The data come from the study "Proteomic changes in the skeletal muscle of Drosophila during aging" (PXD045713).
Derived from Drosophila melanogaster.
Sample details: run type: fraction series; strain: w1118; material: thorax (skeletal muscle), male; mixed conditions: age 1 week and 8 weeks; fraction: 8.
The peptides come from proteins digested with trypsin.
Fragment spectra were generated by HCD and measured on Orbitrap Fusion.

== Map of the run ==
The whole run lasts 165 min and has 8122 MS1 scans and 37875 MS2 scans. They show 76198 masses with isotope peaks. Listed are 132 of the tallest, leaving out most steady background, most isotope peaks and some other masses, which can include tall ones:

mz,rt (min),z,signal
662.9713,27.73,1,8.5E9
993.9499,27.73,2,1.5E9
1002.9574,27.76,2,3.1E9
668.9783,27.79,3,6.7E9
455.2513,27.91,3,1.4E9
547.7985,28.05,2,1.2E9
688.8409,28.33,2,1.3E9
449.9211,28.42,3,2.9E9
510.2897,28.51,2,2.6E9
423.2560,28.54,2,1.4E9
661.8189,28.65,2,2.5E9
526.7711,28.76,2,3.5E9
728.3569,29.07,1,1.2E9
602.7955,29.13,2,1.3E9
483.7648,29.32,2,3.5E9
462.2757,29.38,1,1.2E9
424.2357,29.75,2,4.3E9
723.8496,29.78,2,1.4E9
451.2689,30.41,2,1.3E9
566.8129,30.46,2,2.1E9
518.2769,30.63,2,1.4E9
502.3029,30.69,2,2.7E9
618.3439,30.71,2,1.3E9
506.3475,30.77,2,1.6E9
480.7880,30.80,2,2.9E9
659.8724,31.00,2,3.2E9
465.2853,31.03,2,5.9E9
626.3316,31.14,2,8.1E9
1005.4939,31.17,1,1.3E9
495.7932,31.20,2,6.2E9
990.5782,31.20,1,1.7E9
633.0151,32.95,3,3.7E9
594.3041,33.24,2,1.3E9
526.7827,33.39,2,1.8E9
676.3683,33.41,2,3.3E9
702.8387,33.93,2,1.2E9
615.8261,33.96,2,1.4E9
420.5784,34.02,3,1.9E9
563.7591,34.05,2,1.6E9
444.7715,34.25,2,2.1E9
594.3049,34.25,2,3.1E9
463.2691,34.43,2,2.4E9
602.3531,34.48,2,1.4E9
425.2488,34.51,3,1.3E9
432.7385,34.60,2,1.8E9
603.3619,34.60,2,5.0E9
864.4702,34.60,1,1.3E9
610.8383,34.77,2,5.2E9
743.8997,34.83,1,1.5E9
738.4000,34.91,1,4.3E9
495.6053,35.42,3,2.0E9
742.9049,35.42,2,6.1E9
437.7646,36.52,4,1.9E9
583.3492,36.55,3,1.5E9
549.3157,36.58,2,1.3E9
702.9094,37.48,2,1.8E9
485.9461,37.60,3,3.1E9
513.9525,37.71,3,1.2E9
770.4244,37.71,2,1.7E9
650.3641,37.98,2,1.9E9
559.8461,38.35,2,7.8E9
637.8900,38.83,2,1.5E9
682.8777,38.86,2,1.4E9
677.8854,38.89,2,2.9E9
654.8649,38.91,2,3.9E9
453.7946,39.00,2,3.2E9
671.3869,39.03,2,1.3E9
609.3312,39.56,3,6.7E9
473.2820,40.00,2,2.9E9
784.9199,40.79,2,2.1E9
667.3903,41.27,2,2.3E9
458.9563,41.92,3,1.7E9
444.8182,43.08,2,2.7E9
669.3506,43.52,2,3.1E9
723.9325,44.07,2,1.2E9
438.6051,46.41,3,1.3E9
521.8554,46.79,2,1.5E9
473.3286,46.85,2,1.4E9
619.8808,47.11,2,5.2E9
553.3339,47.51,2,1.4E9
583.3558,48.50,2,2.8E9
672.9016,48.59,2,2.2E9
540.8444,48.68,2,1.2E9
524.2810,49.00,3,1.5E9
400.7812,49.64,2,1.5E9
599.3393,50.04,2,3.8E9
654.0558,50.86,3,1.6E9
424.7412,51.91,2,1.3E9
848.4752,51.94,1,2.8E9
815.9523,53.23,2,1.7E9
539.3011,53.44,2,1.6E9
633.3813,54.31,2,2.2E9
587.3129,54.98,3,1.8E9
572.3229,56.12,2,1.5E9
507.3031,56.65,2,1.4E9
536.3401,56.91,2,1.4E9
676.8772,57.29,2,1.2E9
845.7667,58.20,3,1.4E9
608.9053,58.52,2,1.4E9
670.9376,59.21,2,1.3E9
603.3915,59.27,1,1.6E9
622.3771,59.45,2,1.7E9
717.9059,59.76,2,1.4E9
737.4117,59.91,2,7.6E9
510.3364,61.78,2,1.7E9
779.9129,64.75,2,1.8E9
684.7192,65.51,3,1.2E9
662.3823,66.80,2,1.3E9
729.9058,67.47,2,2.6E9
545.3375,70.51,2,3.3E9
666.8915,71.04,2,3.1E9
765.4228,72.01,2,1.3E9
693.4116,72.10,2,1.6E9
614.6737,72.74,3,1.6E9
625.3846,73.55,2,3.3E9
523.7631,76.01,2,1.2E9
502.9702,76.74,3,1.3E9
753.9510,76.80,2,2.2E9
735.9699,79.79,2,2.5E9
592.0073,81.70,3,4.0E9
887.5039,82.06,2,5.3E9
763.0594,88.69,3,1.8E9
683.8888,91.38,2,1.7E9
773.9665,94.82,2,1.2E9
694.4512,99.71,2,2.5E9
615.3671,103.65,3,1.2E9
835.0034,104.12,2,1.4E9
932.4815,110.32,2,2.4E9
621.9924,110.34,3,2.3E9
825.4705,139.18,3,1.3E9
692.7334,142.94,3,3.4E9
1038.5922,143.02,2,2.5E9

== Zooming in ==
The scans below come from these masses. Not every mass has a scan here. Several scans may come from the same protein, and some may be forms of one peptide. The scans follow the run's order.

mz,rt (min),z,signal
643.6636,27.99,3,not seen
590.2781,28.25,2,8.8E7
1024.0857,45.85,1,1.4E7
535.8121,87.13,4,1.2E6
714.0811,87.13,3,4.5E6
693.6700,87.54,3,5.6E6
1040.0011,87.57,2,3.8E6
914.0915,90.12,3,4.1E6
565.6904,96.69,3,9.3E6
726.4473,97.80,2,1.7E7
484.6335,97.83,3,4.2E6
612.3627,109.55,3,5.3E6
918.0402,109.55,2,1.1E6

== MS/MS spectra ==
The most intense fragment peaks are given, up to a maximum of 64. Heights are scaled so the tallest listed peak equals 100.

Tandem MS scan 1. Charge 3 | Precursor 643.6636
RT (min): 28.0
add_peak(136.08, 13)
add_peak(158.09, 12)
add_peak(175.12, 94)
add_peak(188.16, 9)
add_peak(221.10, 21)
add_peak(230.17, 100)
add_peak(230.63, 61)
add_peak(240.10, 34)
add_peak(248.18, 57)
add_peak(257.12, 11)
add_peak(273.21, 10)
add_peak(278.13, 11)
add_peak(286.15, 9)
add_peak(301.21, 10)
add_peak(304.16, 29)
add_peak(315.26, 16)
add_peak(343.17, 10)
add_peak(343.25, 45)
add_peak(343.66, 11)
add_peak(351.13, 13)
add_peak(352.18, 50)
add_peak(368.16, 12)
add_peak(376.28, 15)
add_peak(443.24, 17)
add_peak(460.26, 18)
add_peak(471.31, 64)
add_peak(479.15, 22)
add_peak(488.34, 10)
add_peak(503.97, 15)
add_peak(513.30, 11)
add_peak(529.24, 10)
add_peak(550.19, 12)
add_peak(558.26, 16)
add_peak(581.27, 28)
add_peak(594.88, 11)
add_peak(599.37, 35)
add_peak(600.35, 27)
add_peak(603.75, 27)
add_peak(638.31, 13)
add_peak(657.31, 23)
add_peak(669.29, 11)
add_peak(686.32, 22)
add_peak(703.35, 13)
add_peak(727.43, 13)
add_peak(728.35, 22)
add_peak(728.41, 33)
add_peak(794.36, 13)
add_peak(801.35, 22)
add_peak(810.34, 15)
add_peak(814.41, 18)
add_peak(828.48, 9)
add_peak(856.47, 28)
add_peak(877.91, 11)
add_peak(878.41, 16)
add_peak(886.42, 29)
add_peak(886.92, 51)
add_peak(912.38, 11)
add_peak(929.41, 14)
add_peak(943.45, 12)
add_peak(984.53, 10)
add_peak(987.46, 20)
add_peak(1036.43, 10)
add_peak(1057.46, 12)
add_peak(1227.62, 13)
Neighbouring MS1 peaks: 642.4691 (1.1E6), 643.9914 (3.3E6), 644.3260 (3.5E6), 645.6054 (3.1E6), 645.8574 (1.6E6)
Sequence: (tmt)-LQQQQQQDQDRER, probability 99%
Labelled peaks: y1 = 175.12, y2 = 304.16, y3 = 460.26, y3^2 = 230.63, y5 = 703.35, y5^2 = 352.18, b1 = 343.25, b2 = 471.31, b3 = 599.37, b4 = 727.43, y1-NH3 = 158.09, y2-H2O = 286.15, y3-NH3 = 443.24, y4-NH3 = 558.26, y5-NH3 = 686.32, y5-H2O^2 = 343.17, y5-NH3^2 = 343.66, y6-NH3 = 801.35, y7-NH3 = 929.41, y8-NH3 = 1057.46, y8-NH3^2 = 529.24, a1 = 315.26, internal QQ = 257.12, whole tag = 230.17

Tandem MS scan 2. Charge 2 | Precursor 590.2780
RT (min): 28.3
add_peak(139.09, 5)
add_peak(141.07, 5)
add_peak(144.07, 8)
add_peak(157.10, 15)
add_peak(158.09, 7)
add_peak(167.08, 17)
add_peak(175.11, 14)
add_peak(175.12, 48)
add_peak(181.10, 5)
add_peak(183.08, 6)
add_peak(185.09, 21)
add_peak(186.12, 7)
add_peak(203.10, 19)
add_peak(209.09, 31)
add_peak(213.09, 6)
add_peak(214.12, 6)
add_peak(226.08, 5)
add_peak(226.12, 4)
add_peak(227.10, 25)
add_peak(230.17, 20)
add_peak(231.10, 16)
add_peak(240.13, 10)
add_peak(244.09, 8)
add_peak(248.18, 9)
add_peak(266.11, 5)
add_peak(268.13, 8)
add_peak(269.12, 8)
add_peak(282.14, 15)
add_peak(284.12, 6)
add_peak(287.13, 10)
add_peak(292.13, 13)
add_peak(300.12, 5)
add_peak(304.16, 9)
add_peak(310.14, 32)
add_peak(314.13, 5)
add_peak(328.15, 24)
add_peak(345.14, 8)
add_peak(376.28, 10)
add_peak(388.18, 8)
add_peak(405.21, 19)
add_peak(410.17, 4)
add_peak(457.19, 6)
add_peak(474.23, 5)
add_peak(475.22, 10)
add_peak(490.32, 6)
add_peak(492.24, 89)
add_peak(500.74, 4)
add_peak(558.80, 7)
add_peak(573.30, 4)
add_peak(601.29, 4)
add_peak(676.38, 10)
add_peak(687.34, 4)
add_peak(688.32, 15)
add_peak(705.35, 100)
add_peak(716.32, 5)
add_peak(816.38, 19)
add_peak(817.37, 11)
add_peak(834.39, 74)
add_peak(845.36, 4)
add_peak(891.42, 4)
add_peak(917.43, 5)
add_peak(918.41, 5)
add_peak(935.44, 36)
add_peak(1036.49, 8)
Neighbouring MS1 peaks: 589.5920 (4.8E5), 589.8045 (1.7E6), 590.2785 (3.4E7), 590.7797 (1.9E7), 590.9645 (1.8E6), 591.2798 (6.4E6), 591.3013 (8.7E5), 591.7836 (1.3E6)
Sequence: (ac)-TTTENVSTER, probability 99%
Labelled peaks: y1 = 175.12, y2 = 304.16, y3 = 405.21, y4 = 492.24, y6 = 705.35, y7 = 834.39, y8 = 935.44, y9 = 1036.49, b1 = 144.07, y1-NH3 = 158.09, y2-NH3 = 287.13, y3-NH3 = 388.18, y4-H2O = 474.23, y4-NH3 = 475.22, y5-H2O = 573.30, y6-H2O = 687.34, y7-H2O = 816.38, y7-NH3 = 817.37, y8-H2O = 917.43, y8-NH3 = 918.41, b2-H2O = 227.10, b3-H2O = 328.15, b4-H2O = 457.19, internal TT-CO = 175.11, internal TT-H2O = 185.09, internal NV-CO = 186.12, internal TT = 203.10, internal TE-H2O = 213.09, internal NV = 214.12, internal EN-H2O = 226.08, internal TE = 231.10, internal EN = 244.09, internal TEN = 345.14

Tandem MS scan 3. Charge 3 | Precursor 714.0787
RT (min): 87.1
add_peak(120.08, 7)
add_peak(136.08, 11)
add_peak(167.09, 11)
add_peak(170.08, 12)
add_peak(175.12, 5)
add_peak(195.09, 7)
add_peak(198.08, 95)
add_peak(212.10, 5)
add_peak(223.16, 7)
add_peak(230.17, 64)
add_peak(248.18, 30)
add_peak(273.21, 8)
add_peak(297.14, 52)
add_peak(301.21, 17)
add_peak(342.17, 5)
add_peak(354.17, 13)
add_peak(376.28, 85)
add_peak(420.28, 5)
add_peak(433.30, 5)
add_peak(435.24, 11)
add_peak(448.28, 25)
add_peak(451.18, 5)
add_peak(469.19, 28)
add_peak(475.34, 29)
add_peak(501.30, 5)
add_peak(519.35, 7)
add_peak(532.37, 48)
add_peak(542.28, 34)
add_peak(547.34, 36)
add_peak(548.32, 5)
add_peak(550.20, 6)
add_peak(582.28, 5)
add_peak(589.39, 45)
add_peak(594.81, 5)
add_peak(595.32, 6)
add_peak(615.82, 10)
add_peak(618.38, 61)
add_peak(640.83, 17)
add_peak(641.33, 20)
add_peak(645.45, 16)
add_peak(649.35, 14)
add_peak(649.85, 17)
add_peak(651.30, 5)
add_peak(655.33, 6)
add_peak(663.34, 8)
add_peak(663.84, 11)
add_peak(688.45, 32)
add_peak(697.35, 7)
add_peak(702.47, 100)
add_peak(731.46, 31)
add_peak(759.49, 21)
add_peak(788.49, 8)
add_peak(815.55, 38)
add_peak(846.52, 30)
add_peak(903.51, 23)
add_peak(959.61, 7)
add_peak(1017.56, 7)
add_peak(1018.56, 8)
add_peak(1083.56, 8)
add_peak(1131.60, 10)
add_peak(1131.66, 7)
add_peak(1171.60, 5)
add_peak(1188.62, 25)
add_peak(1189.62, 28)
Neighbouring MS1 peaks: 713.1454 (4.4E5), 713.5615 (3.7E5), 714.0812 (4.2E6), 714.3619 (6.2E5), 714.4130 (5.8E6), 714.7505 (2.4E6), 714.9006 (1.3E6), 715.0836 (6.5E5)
Sequence: (tmt)-AFVAIGDNNGHIGLGVK(tmt), probability 99%
Labelled peaks: y1 = 376.28, y2 = 475.34, y3 = 532.37, y4 = 645.45, y5 = 702.47, y6 = 815.55, b1 = 301.21, b2 = 448.28, b3 = 547.34, b4 = 618.38, b5 = 731.46, b6 = 788.49, b7 = 903.51, b8 = 1017.56, b9 = 1131.60, b10 = 1188.62, b11^2 = 663.34, b10-NH3 = 1171.60, a1 = 273.21, a2 = 420.28, a3 = 519.35, internal GH-CO = 167.09, internal GH = 195.09, imm. F = 120.08, whole tag = 230.17, b11^2 isotope = 663.84, b8 isotope = 1018.56, b10 isotope = 1189.62

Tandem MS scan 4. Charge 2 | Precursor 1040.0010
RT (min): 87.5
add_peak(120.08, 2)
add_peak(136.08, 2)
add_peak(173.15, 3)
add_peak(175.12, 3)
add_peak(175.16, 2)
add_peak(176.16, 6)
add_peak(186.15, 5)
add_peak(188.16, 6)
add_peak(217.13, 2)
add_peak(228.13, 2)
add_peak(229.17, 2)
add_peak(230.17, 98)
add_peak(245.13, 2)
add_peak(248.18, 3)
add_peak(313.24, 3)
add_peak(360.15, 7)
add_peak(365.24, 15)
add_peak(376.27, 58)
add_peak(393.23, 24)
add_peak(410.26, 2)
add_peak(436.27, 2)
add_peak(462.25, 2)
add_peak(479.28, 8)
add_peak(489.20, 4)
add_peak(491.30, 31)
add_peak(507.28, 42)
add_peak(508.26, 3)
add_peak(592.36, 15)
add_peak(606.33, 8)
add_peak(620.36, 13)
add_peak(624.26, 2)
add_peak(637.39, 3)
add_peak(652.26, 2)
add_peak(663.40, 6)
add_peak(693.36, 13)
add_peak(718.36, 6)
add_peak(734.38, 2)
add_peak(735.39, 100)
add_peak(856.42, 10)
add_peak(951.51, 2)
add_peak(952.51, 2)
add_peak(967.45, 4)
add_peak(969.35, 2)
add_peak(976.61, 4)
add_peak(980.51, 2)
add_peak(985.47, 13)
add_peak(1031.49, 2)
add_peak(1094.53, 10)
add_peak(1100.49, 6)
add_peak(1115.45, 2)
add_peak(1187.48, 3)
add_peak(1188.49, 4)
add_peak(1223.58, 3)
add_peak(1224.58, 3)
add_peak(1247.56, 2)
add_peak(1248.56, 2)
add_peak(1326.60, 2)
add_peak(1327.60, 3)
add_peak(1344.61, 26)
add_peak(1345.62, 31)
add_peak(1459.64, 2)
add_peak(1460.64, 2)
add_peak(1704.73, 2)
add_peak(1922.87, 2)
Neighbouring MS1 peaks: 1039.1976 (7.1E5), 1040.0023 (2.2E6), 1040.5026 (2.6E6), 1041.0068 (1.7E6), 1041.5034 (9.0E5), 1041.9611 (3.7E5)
Sequence: (tmt)-YNLDPFDEYSDDK(tmt), probability 99%
Labelled peaks: y1 = 376.27, y2 = 491.30, y3 = 606.33, y4 = 693.36, y5 = 856.42, y6 = 985.47, y7 = 1100.49, y8 = 1247.56, y9 = 1344.61, y10 = 1459.64, b1 = 393.23, b2 = 507.28, b3 = 620.36, b4 = 735.39, b7 = 1094.53, b8 = 1223.58, y6-H2O = 967.45, y9-H2O = 1326.60, b4-NH3 = 718.36, a1 = 365.24, a2 = 479.28, a3 = 592.36, p-NH3^2 = 1031.49, internal PF-CO = 217.13, internal NL = 228.13, internal PF = 245.13, internal DPF = 360.15, internal PFDE = 489.20, internal PFDEY = 652.26, imm. F = 120.08, imm. Y = 136.08, whole tag = 230.17, b8 isotope = 1224.58, y8 isotope = 1248.56, y9 isotope = 1345.62, y10 isotope = 1460.64

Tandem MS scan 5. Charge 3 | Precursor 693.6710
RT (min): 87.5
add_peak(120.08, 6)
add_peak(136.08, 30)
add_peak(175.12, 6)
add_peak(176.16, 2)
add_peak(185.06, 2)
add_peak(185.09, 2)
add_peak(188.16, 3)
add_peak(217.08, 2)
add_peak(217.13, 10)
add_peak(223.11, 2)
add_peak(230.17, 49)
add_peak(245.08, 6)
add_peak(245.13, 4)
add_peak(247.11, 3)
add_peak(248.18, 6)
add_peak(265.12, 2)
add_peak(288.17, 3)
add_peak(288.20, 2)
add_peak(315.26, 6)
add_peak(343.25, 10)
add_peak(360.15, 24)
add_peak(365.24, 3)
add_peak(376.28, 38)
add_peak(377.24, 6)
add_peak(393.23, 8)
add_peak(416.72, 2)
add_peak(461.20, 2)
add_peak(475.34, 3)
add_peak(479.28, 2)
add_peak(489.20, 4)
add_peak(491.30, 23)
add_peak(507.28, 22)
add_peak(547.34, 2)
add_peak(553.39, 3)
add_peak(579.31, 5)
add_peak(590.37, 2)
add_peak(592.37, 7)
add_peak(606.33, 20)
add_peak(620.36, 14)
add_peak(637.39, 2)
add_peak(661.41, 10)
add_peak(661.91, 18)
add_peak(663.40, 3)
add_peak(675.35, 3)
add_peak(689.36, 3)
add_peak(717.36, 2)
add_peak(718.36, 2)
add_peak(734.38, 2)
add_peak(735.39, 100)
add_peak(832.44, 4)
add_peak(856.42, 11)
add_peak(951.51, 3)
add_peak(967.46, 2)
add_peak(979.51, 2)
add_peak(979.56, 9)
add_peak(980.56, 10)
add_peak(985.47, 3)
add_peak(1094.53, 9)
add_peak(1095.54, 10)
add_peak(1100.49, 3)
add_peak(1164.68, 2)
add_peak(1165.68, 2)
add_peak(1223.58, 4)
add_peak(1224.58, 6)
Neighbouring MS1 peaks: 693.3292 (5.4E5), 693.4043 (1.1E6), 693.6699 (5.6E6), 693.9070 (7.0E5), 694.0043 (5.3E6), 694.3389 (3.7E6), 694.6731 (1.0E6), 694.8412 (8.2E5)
The same neutral mass as scan 4, in a different charge state and at about the same time. Shared peaks include that scan's b7, b8, y1, y2, y3, y5, y6 and y7.
Sequence: (tmt)-YNLDPFDEYSDDK(tmt), probability 99%
Labelled peaks: y1 = 376.28, y2 = 491.30, y3 = 606.33, y5 = 856.42, y6 = 985.47, y7 = 1100.49, b1 = 393.23, b2 = 507.28, b3 = 620.36, b4 = 735.39, b5 = 832.44, b6 = 979.51, b7 = 1094.53, b8 = 1223.58, y4-H2O = 675.35, y6-H2O = 967.46, b4-NH3 = 718.36, a1 = 365.24, a2 = 479.28, a3 = 592.37, a6 = 951.51, internal DE-CO = 217.08, internal PF-CO = 217.13, internal DE = 245.08, internal PF = 245.13, internal DPF = 360.15, internal PFDE = 489.20, imm. F = 120.08, imm. Y = 136.08, whole tag = 230.17, b7 isotope = 1095.54, b8 isotope = 1224.58

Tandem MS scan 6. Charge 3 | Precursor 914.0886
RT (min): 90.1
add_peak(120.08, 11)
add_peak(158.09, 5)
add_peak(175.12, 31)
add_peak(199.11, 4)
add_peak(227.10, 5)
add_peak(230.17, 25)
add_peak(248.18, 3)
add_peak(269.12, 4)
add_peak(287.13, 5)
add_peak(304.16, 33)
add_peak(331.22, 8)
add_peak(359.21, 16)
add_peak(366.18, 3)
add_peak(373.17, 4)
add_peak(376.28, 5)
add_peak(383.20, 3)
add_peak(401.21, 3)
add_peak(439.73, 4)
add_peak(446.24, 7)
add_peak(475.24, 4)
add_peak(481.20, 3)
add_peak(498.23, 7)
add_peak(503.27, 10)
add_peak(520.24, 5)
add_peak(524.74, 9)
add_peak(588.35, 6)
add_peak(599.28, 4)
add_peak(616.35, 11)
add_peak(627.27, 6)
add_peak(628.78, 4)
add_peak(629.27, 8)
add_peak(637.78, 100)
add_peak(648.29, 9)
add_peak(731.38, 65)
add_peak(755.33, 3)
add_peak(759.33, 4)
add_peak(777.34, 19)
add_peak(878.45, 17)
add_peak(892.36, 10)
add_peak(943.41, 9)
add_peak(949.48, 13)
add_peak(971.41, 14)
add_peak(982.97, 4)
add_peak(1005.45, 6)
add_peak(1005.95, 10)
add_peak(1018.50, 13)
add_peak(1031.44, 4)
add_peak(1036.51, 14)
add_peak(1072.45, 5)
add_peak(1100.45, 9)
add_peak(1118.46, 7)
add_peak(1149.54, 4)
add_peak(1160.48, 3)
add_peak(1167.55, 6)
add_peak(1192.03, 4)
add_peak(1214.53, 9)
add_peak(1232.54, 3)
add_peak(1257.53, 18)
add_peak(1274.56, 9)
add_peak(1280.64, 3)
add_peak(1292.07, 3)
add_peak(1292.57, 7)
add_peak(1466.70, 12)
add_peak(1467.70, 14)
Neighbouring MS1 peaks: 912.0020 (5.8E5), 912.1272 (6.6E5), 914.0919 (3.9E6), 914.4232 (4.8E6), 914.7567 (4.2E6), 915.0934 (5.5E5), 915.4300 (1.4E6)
Sequence: (tmt)-ESGLDFASMLADPERDEQSEER, probability 99%
Labelled peaks: y1 = 175.12, y2 = 304.16, y4 = 520.24, y5 = 648.29, y6 = 777.34, y7 = 892.36, y8^2 = 524.74, y10 = 1274.56, y10^2 = 637.78, y17^2 = 1005.45, b1 = 359.21, b2 = 446.24, b3 = 503.27, b4 = 616.35, b5 = 731.38, b6 = 878.45, b7 = 949.48, b8 = 1036.51, b9 = 1167.55, b10 = 1280.64, b12 = 1466.70, y1-NH3 = 158.09, y2-NH3 = 287.13, y6-H2O = 759.33, y8-NH3 = 1031.44, y9-NH3 = 1160.48, y10-NH3 = 1257.53, y10-H2O^2 = 628.78, y10-NH3^2 = 629.27, b8-H2O = 1018.50, b9-H2O = 1149.54, a1 = 331.22, a4 = 588.35, internal PE-CO = 199.11, internal PE = 227.10, internal SGLD = 373.17, internal PER = 383.20, internal DPER = 498.23, internal PERDE = 627.27, internal PERDEQ = 755.33, imm. F = 120.08, whole tag = 230.17, y17^2 isotope = 1005.95, b12 isotope = 1467.70

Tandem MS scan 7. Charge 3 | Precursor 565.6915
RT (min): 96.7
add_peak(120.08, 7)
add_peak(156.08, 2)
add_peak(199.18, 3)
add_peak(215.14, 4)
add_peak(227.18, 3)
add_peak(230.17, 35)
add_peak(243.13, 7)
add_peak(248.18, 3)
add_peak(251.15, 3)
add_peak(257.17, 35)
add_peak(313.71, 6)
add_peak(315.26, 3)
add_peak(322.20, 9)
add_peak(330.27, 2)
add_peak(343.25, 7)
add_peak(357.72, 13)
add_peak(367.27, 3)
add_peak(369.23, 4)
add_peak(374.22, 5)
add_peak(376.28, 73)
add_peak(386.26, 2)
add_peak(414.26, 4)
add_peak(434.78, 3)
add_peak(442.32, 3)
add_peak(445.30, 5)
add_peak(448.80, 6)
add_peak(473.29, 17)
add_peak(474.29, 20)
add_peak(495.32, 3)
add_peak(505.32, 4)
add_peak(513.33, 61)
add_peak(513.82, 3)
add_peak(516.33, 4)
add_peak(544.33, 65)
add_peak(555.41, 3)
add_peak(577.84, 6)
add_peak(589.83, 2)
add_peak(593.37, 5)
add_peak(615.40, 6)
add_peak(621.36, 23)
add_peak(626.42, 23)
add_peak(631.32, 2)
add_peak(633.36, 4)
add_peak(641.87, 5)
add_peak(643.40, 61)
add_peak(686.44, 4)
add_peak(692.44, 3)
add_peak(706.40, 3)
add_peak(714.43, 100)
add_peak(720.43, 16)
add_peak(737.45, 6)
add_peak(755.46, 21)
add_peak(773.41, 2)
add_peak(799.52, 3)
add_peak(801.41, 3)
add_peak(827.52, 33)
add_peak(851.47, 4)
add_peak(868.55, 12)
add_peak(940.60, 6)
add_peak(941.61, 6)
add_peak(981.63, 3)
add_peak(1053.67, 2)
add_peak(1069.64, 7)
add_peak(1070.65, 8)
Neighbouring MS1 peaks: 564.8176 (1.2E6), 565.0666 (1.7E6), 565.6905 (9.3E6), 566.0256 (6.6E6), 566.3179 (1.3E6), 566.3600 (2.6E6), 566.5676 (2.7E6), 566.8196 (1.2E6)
Sequence: (tmt)-GSVAVAILELHK(tmt), probability 99%
Labelled peaks: y1 = 376.28, y2 = 513.33, y2^2 = 257.17, y3 = 626.42, y3^2 = 313.71, y4 = 755.46, y5 = 868.55, y5^2 = 434.78, y6 = 981.63, b2 = 374.22, b3 = 473.29, b4 = 544.33, b5 = 643.40, b6 = 714.43, b7 = 827.52, b8 = 940.60, b9 = 1069.64, y2-H2O = 495.32, y4-H2O = 737.45, y4-H2O^2 = 369.23, a3 = 445.30, a4 = 516.33, a5 = 615.40, a6 = 686.44, a7 = 799.52, internal IL-CO = 199.18, internal LE-CO = 215.14, internal IL = 227.18, internal LE = 243.13, internal LH = 251.15, whole tag = 230.17, b8 isotope = 941.61, b9 isotope = 1070.65

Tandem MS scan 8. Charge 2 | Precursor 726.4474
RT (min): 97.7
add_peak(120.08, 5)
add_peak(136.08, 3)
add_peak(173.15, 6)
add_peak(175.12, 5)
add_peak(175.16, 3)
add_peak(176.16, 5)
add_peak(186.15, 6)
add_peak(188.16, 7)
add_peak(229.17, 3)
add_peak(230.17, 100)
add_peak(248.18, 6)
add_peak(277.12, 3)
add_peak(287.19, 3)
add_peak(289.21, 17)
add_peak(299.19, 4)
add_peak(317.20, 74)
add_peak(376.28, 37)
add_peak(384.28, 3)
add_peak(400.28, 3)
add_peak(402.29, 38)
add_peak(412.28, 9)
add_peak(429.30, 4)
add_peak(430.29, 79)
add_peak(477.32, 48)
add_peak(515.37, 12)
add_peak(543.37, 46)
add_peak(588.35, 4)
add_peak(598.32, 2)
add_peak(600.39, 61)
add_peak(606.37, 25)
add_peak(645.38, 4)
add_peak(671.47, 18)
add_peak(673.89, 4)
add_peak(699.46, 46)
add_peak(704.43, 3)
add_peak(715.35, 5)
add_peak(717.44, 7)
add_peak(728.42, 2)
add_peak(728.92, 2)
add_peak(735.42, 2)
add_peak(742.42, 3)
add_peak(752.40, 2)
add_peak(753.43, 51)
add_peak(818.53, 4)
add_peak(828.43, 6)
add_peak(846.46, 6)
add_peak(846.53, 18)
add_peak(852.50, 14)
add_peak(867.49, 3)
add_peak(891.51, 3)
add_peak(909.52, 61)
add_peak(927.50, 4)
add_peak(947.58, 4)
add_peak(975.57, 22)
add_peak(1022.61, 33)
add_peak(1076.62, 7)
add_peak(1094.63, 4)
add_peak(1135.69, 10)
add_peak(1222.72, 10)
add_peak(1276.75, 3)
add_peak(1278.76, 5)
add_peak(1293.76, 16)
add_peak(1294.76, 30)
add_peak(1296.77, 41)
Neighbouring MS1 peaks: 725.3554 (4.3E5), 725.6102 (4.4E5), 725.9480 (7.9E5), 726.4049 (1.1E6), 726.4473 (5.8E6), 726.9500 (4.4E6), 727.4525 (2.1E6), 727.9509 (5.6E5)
Sequence: (tmt)-SIIGVFETK(tmt), probability 99%
Labelled peaks: y1 = 376.28, y2 = 477.32, y3 = 606.37, y4 = 753.43, y5 = 852.50, y6 = 909.52, y7 = 1022.61, y8 = 1135.69, b1 = 317.20, b2 = 430.29, b3 = 543.37, b4 = 600.39, b5 = 699.46, b6 = 846.53, b7 = 975.57, b8 = 1076.62, y3-H2O = 588.35, y4-H2O = 735.42, y6-H2O = 891.51, b2-H2O = 412.28, a1 = 289.21, a2 = 402.29, a3 = 515.37, a5 = 671.47, a6 = 818.53, a7 = 947.58, p-H2O^2 = 717.44, internal FE = 277.12, imm. F = 120.08, whole tag = 230.17

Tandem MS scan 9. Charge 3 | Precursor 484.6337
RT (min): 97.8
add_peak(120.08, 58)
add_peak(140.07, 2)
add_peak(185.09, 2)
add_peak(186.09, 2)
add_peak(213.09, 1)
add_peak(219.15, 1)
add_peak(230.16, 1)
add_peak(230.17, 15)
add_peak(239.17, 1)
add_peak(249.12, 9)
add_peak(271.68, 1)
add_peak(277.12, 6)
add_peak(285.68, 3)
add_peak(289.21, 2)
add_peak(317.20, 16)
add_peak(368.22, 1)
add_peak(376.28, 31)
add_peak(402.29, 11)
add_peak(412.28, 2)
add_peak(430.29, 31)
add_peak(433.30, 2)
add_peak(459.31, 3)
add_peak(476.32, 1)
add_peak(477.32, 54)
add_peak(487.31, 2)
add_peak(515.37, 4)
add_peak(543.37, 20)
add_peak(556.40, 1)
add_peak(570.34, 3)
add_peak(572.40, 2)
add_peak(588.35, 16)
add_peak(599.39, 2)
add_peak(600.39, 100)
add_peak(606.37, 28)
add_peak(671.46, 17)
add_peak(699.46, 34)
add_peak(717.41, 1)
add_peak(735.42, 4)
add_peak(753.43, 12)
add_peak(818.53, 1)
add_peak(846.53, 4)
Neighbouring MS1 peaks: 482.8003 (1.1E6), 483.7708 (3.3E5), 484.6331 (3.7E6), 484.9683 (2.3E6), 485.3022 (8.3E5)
The same neutral mass as scan 8, at another charge and at about the same time. Shared peaks include scan 8's b3, b4, b5, b6, y1, y2, y3 and y4.
Sequence: (tmt)-SIIGVFETK(tmt), probability 99%
Labelled peaks: y1 = 376.28, y2 = 477.32, y2^2 = 239.17, y3 = 606.37, y4 = 753.43, b1 = 317.20, b2 = 430.29, b3 = 543.37, b4 = 600.39, b5 = 699.46, b6 = 846.53, y2-H2O = 459.31, y2-H2O^2 = 230.16, y3-H2O = 588.35, y4-H2O = 735.42, y4-H2O^2 = 368.22, b2-H2O = 412.28, a1 = 289.21, a2 = 402.29, a3 = 515.37, a4 = 572.40, a5 = 671.46, a6 = 818.53, internal FE-CO = 249.12, internal FE = 277.12, imm. F = 120.08, whole tag = 230.17

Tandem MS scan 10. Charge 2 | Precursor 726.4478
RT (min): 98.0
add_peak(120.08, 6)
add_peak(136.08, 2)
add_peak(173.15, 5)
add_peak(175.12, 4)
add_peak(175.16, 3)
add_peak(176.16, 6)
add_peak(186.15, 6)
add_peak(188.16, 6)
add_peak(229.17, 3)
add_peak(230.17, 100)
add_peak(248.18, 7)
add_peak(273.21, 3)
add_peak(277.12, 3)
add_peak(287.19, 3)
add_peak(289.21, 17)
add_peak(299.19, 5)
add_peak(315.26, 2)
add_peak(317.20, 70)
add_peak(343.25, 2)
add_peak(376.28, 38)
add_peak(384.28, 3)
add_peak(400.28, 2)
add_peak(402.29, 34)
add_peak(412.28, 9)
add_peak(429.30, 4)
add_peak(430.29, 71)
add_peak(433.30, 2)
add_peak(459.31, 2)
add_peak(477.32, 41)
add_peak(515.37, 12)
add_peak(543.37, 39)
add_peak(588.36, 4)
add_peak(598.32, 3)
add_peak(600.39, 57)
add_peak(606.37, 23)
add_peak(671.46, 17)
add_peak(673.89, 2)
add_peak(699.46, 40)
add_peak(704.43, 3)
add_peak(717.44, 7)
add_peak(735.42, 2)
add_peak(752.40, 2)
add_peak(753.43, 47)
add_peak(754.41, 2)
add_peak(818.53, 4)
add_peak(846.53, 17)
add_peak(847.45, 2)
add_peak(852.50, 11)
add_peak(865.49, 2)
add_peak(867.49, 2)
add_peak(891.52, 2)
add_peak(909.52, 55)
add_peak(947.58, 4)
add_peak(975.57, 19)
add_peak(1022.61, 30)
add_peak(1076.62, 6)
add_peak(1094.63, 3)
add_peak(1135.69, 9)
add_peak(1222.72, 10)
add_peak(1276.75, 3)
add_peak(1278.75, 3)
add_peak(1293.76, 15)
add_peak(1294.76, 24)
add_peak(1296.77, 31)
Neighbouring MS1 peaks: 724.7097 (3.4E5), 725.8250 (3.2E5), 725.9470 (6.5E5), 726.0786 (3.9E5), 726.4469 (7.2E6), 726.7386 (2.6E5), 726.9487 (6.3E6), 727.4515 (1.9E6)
Same precursor as scan 8 and at about the same time. Recurring here: that scan's y1, y2, y3, y4, y5, y6, y7 and y8.
Sequence: (tmt)-SIIGVFETK(tmt), probability 99%
Labelled peaks: y1 = 376.28, y2 = 477.32, y3 = 606.37, y4 = 753.43, y5 = 852.50, y6 = 909.52, y7 = 1022.61, y8 = 1135.69, b1 = 317.20, b2 = 430.29, b3 = 543.37, b4 = 600.39, b5 = 699.46, b6 = 846.53, b7 = 975.57, b8 = 1076.62, y2-H2O = 459.31, y3-H2O = 588.36, y4-H2O = 735.42, y6-H2O = 891.52, b2-H2O = 412.28, a1 = 289.21, a2 = 402.29, a3 = 515.37, a5 = 671.46, a6 = 818.53, a7 = 947.58, p-H2O^2 = 717.44, internal FE = 277.12, imm. F = 120.08, whole tag = 230.17

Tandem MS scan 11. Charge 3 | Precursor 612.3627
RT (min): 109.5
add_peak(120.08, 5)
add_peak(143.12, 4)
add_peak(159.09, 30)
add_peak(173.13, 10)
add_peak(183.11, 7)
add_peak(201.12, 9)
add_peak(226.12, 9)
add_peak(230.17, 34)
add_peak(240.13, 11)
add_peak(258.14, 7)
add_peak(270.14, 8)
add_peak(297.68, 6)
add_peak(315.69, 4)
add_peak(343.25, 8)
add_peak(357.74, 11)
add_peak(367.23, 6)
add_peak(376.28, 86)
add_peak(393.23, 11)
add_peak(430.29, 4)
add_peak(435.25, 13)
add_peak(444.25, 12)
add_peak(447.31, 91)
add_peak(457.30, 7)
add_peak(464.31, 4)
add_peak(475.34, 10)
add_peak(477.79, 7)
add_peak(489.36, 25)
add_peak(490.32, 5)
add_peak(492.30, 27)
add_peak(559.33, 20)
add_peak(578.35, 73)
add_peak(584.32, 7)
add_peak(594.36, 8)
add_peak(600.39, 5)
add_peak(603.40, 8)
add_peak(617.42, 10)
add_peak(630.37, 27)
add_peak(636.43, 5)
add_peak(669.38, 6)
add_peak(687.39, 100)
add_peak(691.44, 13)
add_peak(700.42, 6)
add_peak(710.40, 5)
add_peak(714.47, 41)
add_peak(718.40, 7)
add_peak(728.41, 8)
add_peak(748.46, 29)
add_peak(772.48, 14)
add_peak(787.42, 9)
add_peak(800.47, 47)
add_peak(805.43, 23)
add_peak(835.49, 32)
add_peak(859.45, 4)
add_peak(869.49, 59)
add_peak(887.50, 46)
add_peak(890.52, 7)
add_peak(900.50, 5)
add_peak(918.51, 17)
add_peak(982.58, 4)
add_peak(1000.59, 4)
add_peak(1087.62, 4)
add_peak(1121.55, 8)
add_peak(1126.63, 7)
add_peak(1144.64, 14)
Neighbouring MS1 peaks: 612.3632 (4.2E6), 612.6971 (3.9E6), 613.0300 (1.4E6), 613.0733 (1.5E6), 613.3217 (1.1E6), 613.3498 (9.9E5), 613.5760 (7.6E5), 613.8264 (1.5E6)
Sequence: (tmt)-LSEAGISISGLMAK(tmt), probability 99%
Labelled peaks: y1 = 376.28, y2 = 447.31, y3 = 578.35, y4 = 691.44, y5 = 748.46, y6 = 835.49, b1 = 343.25, b2 = 430.29, b3 = 559.33, b4 = 630.37, b5 = 687.39, b6 = 800.47, b7 = 887.50, b8 = 1000.59, b9 = 1087.62, b10 = 1144.64, y10-H2O^2 = 594.36, b5-H2O = 669.38, b7-H2O = 869.49, b8-H2O = 982.58, b10-H2O = 1126.63, a6 = 772.48, internal IS-CO = 173.13, internal IS-H2O = 183.11, internal IS = 201.12, internal GIS-H2O = 240.13, internal GIS = 258.14, whole tag = 230.17

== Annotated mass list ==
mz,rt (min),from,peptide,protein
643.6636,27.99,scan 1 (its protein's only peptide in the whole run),(tmt)-LQQQQQQDQDRER,IP13321p (Q9W4C1) (rests on one peptide)
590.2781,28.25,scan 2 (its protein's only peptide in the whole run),(ac)-TTTENVSTER,colt (rests on one peptide)
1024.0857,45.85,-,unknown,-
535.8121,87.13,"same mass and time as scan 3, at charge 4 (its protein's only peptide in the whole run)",(tmt)-AFVAIGDNNGHIGLGVK(tmt),RpS2 (rests on one peptide)
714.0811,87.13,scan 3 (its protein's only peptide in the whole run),(tmt)-AFVAIGDNNGHIGLGVK(tmt),RpS2 (rests on one peptide)
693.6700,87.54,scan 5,(tmt)-YNLDPFDEYSDDK(tmt),RE10805p (B3DN70)
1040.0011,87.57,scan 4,(tmt)-YNLDPFDEYSDDK(tmt),RE10805p (B3DN70)
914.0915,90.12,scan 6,(tmt)-ESGLDFASMLADPERDEQSEER,RE10805p (B3DN70)
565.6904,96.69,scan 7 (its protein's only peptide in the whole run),(tmt)-GSVAVAILELHK(tmt),Alk (rests on one peptide)
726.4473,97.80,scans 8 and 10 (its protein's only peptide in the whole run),(tmt)-SIIGVFETK(tmt),AT29938p (Q8T8U3) (rests on one peptide)
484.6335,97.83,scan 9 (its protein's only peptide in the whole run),(tmt)-SIIGVFETK(tmt),AT29938p (Q8T8U3) (rests on one peptide)
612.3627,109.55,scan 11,(tmt)-LSEAGISISGLMAK(tmt),RE10805p (B3DN70)
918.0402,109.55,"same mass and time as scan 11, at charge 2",(tmt)-LSEAGISISGLMAK(tmt),RE10805p (B3DN70)

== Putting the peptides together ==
- Scans 4, 5, 6 and 11: 3 peptides of RE10805p (CG7627-RA, B3DN70). These scans cover residues 440-453, 657-678 and 1185-1197 of its 1355 residues.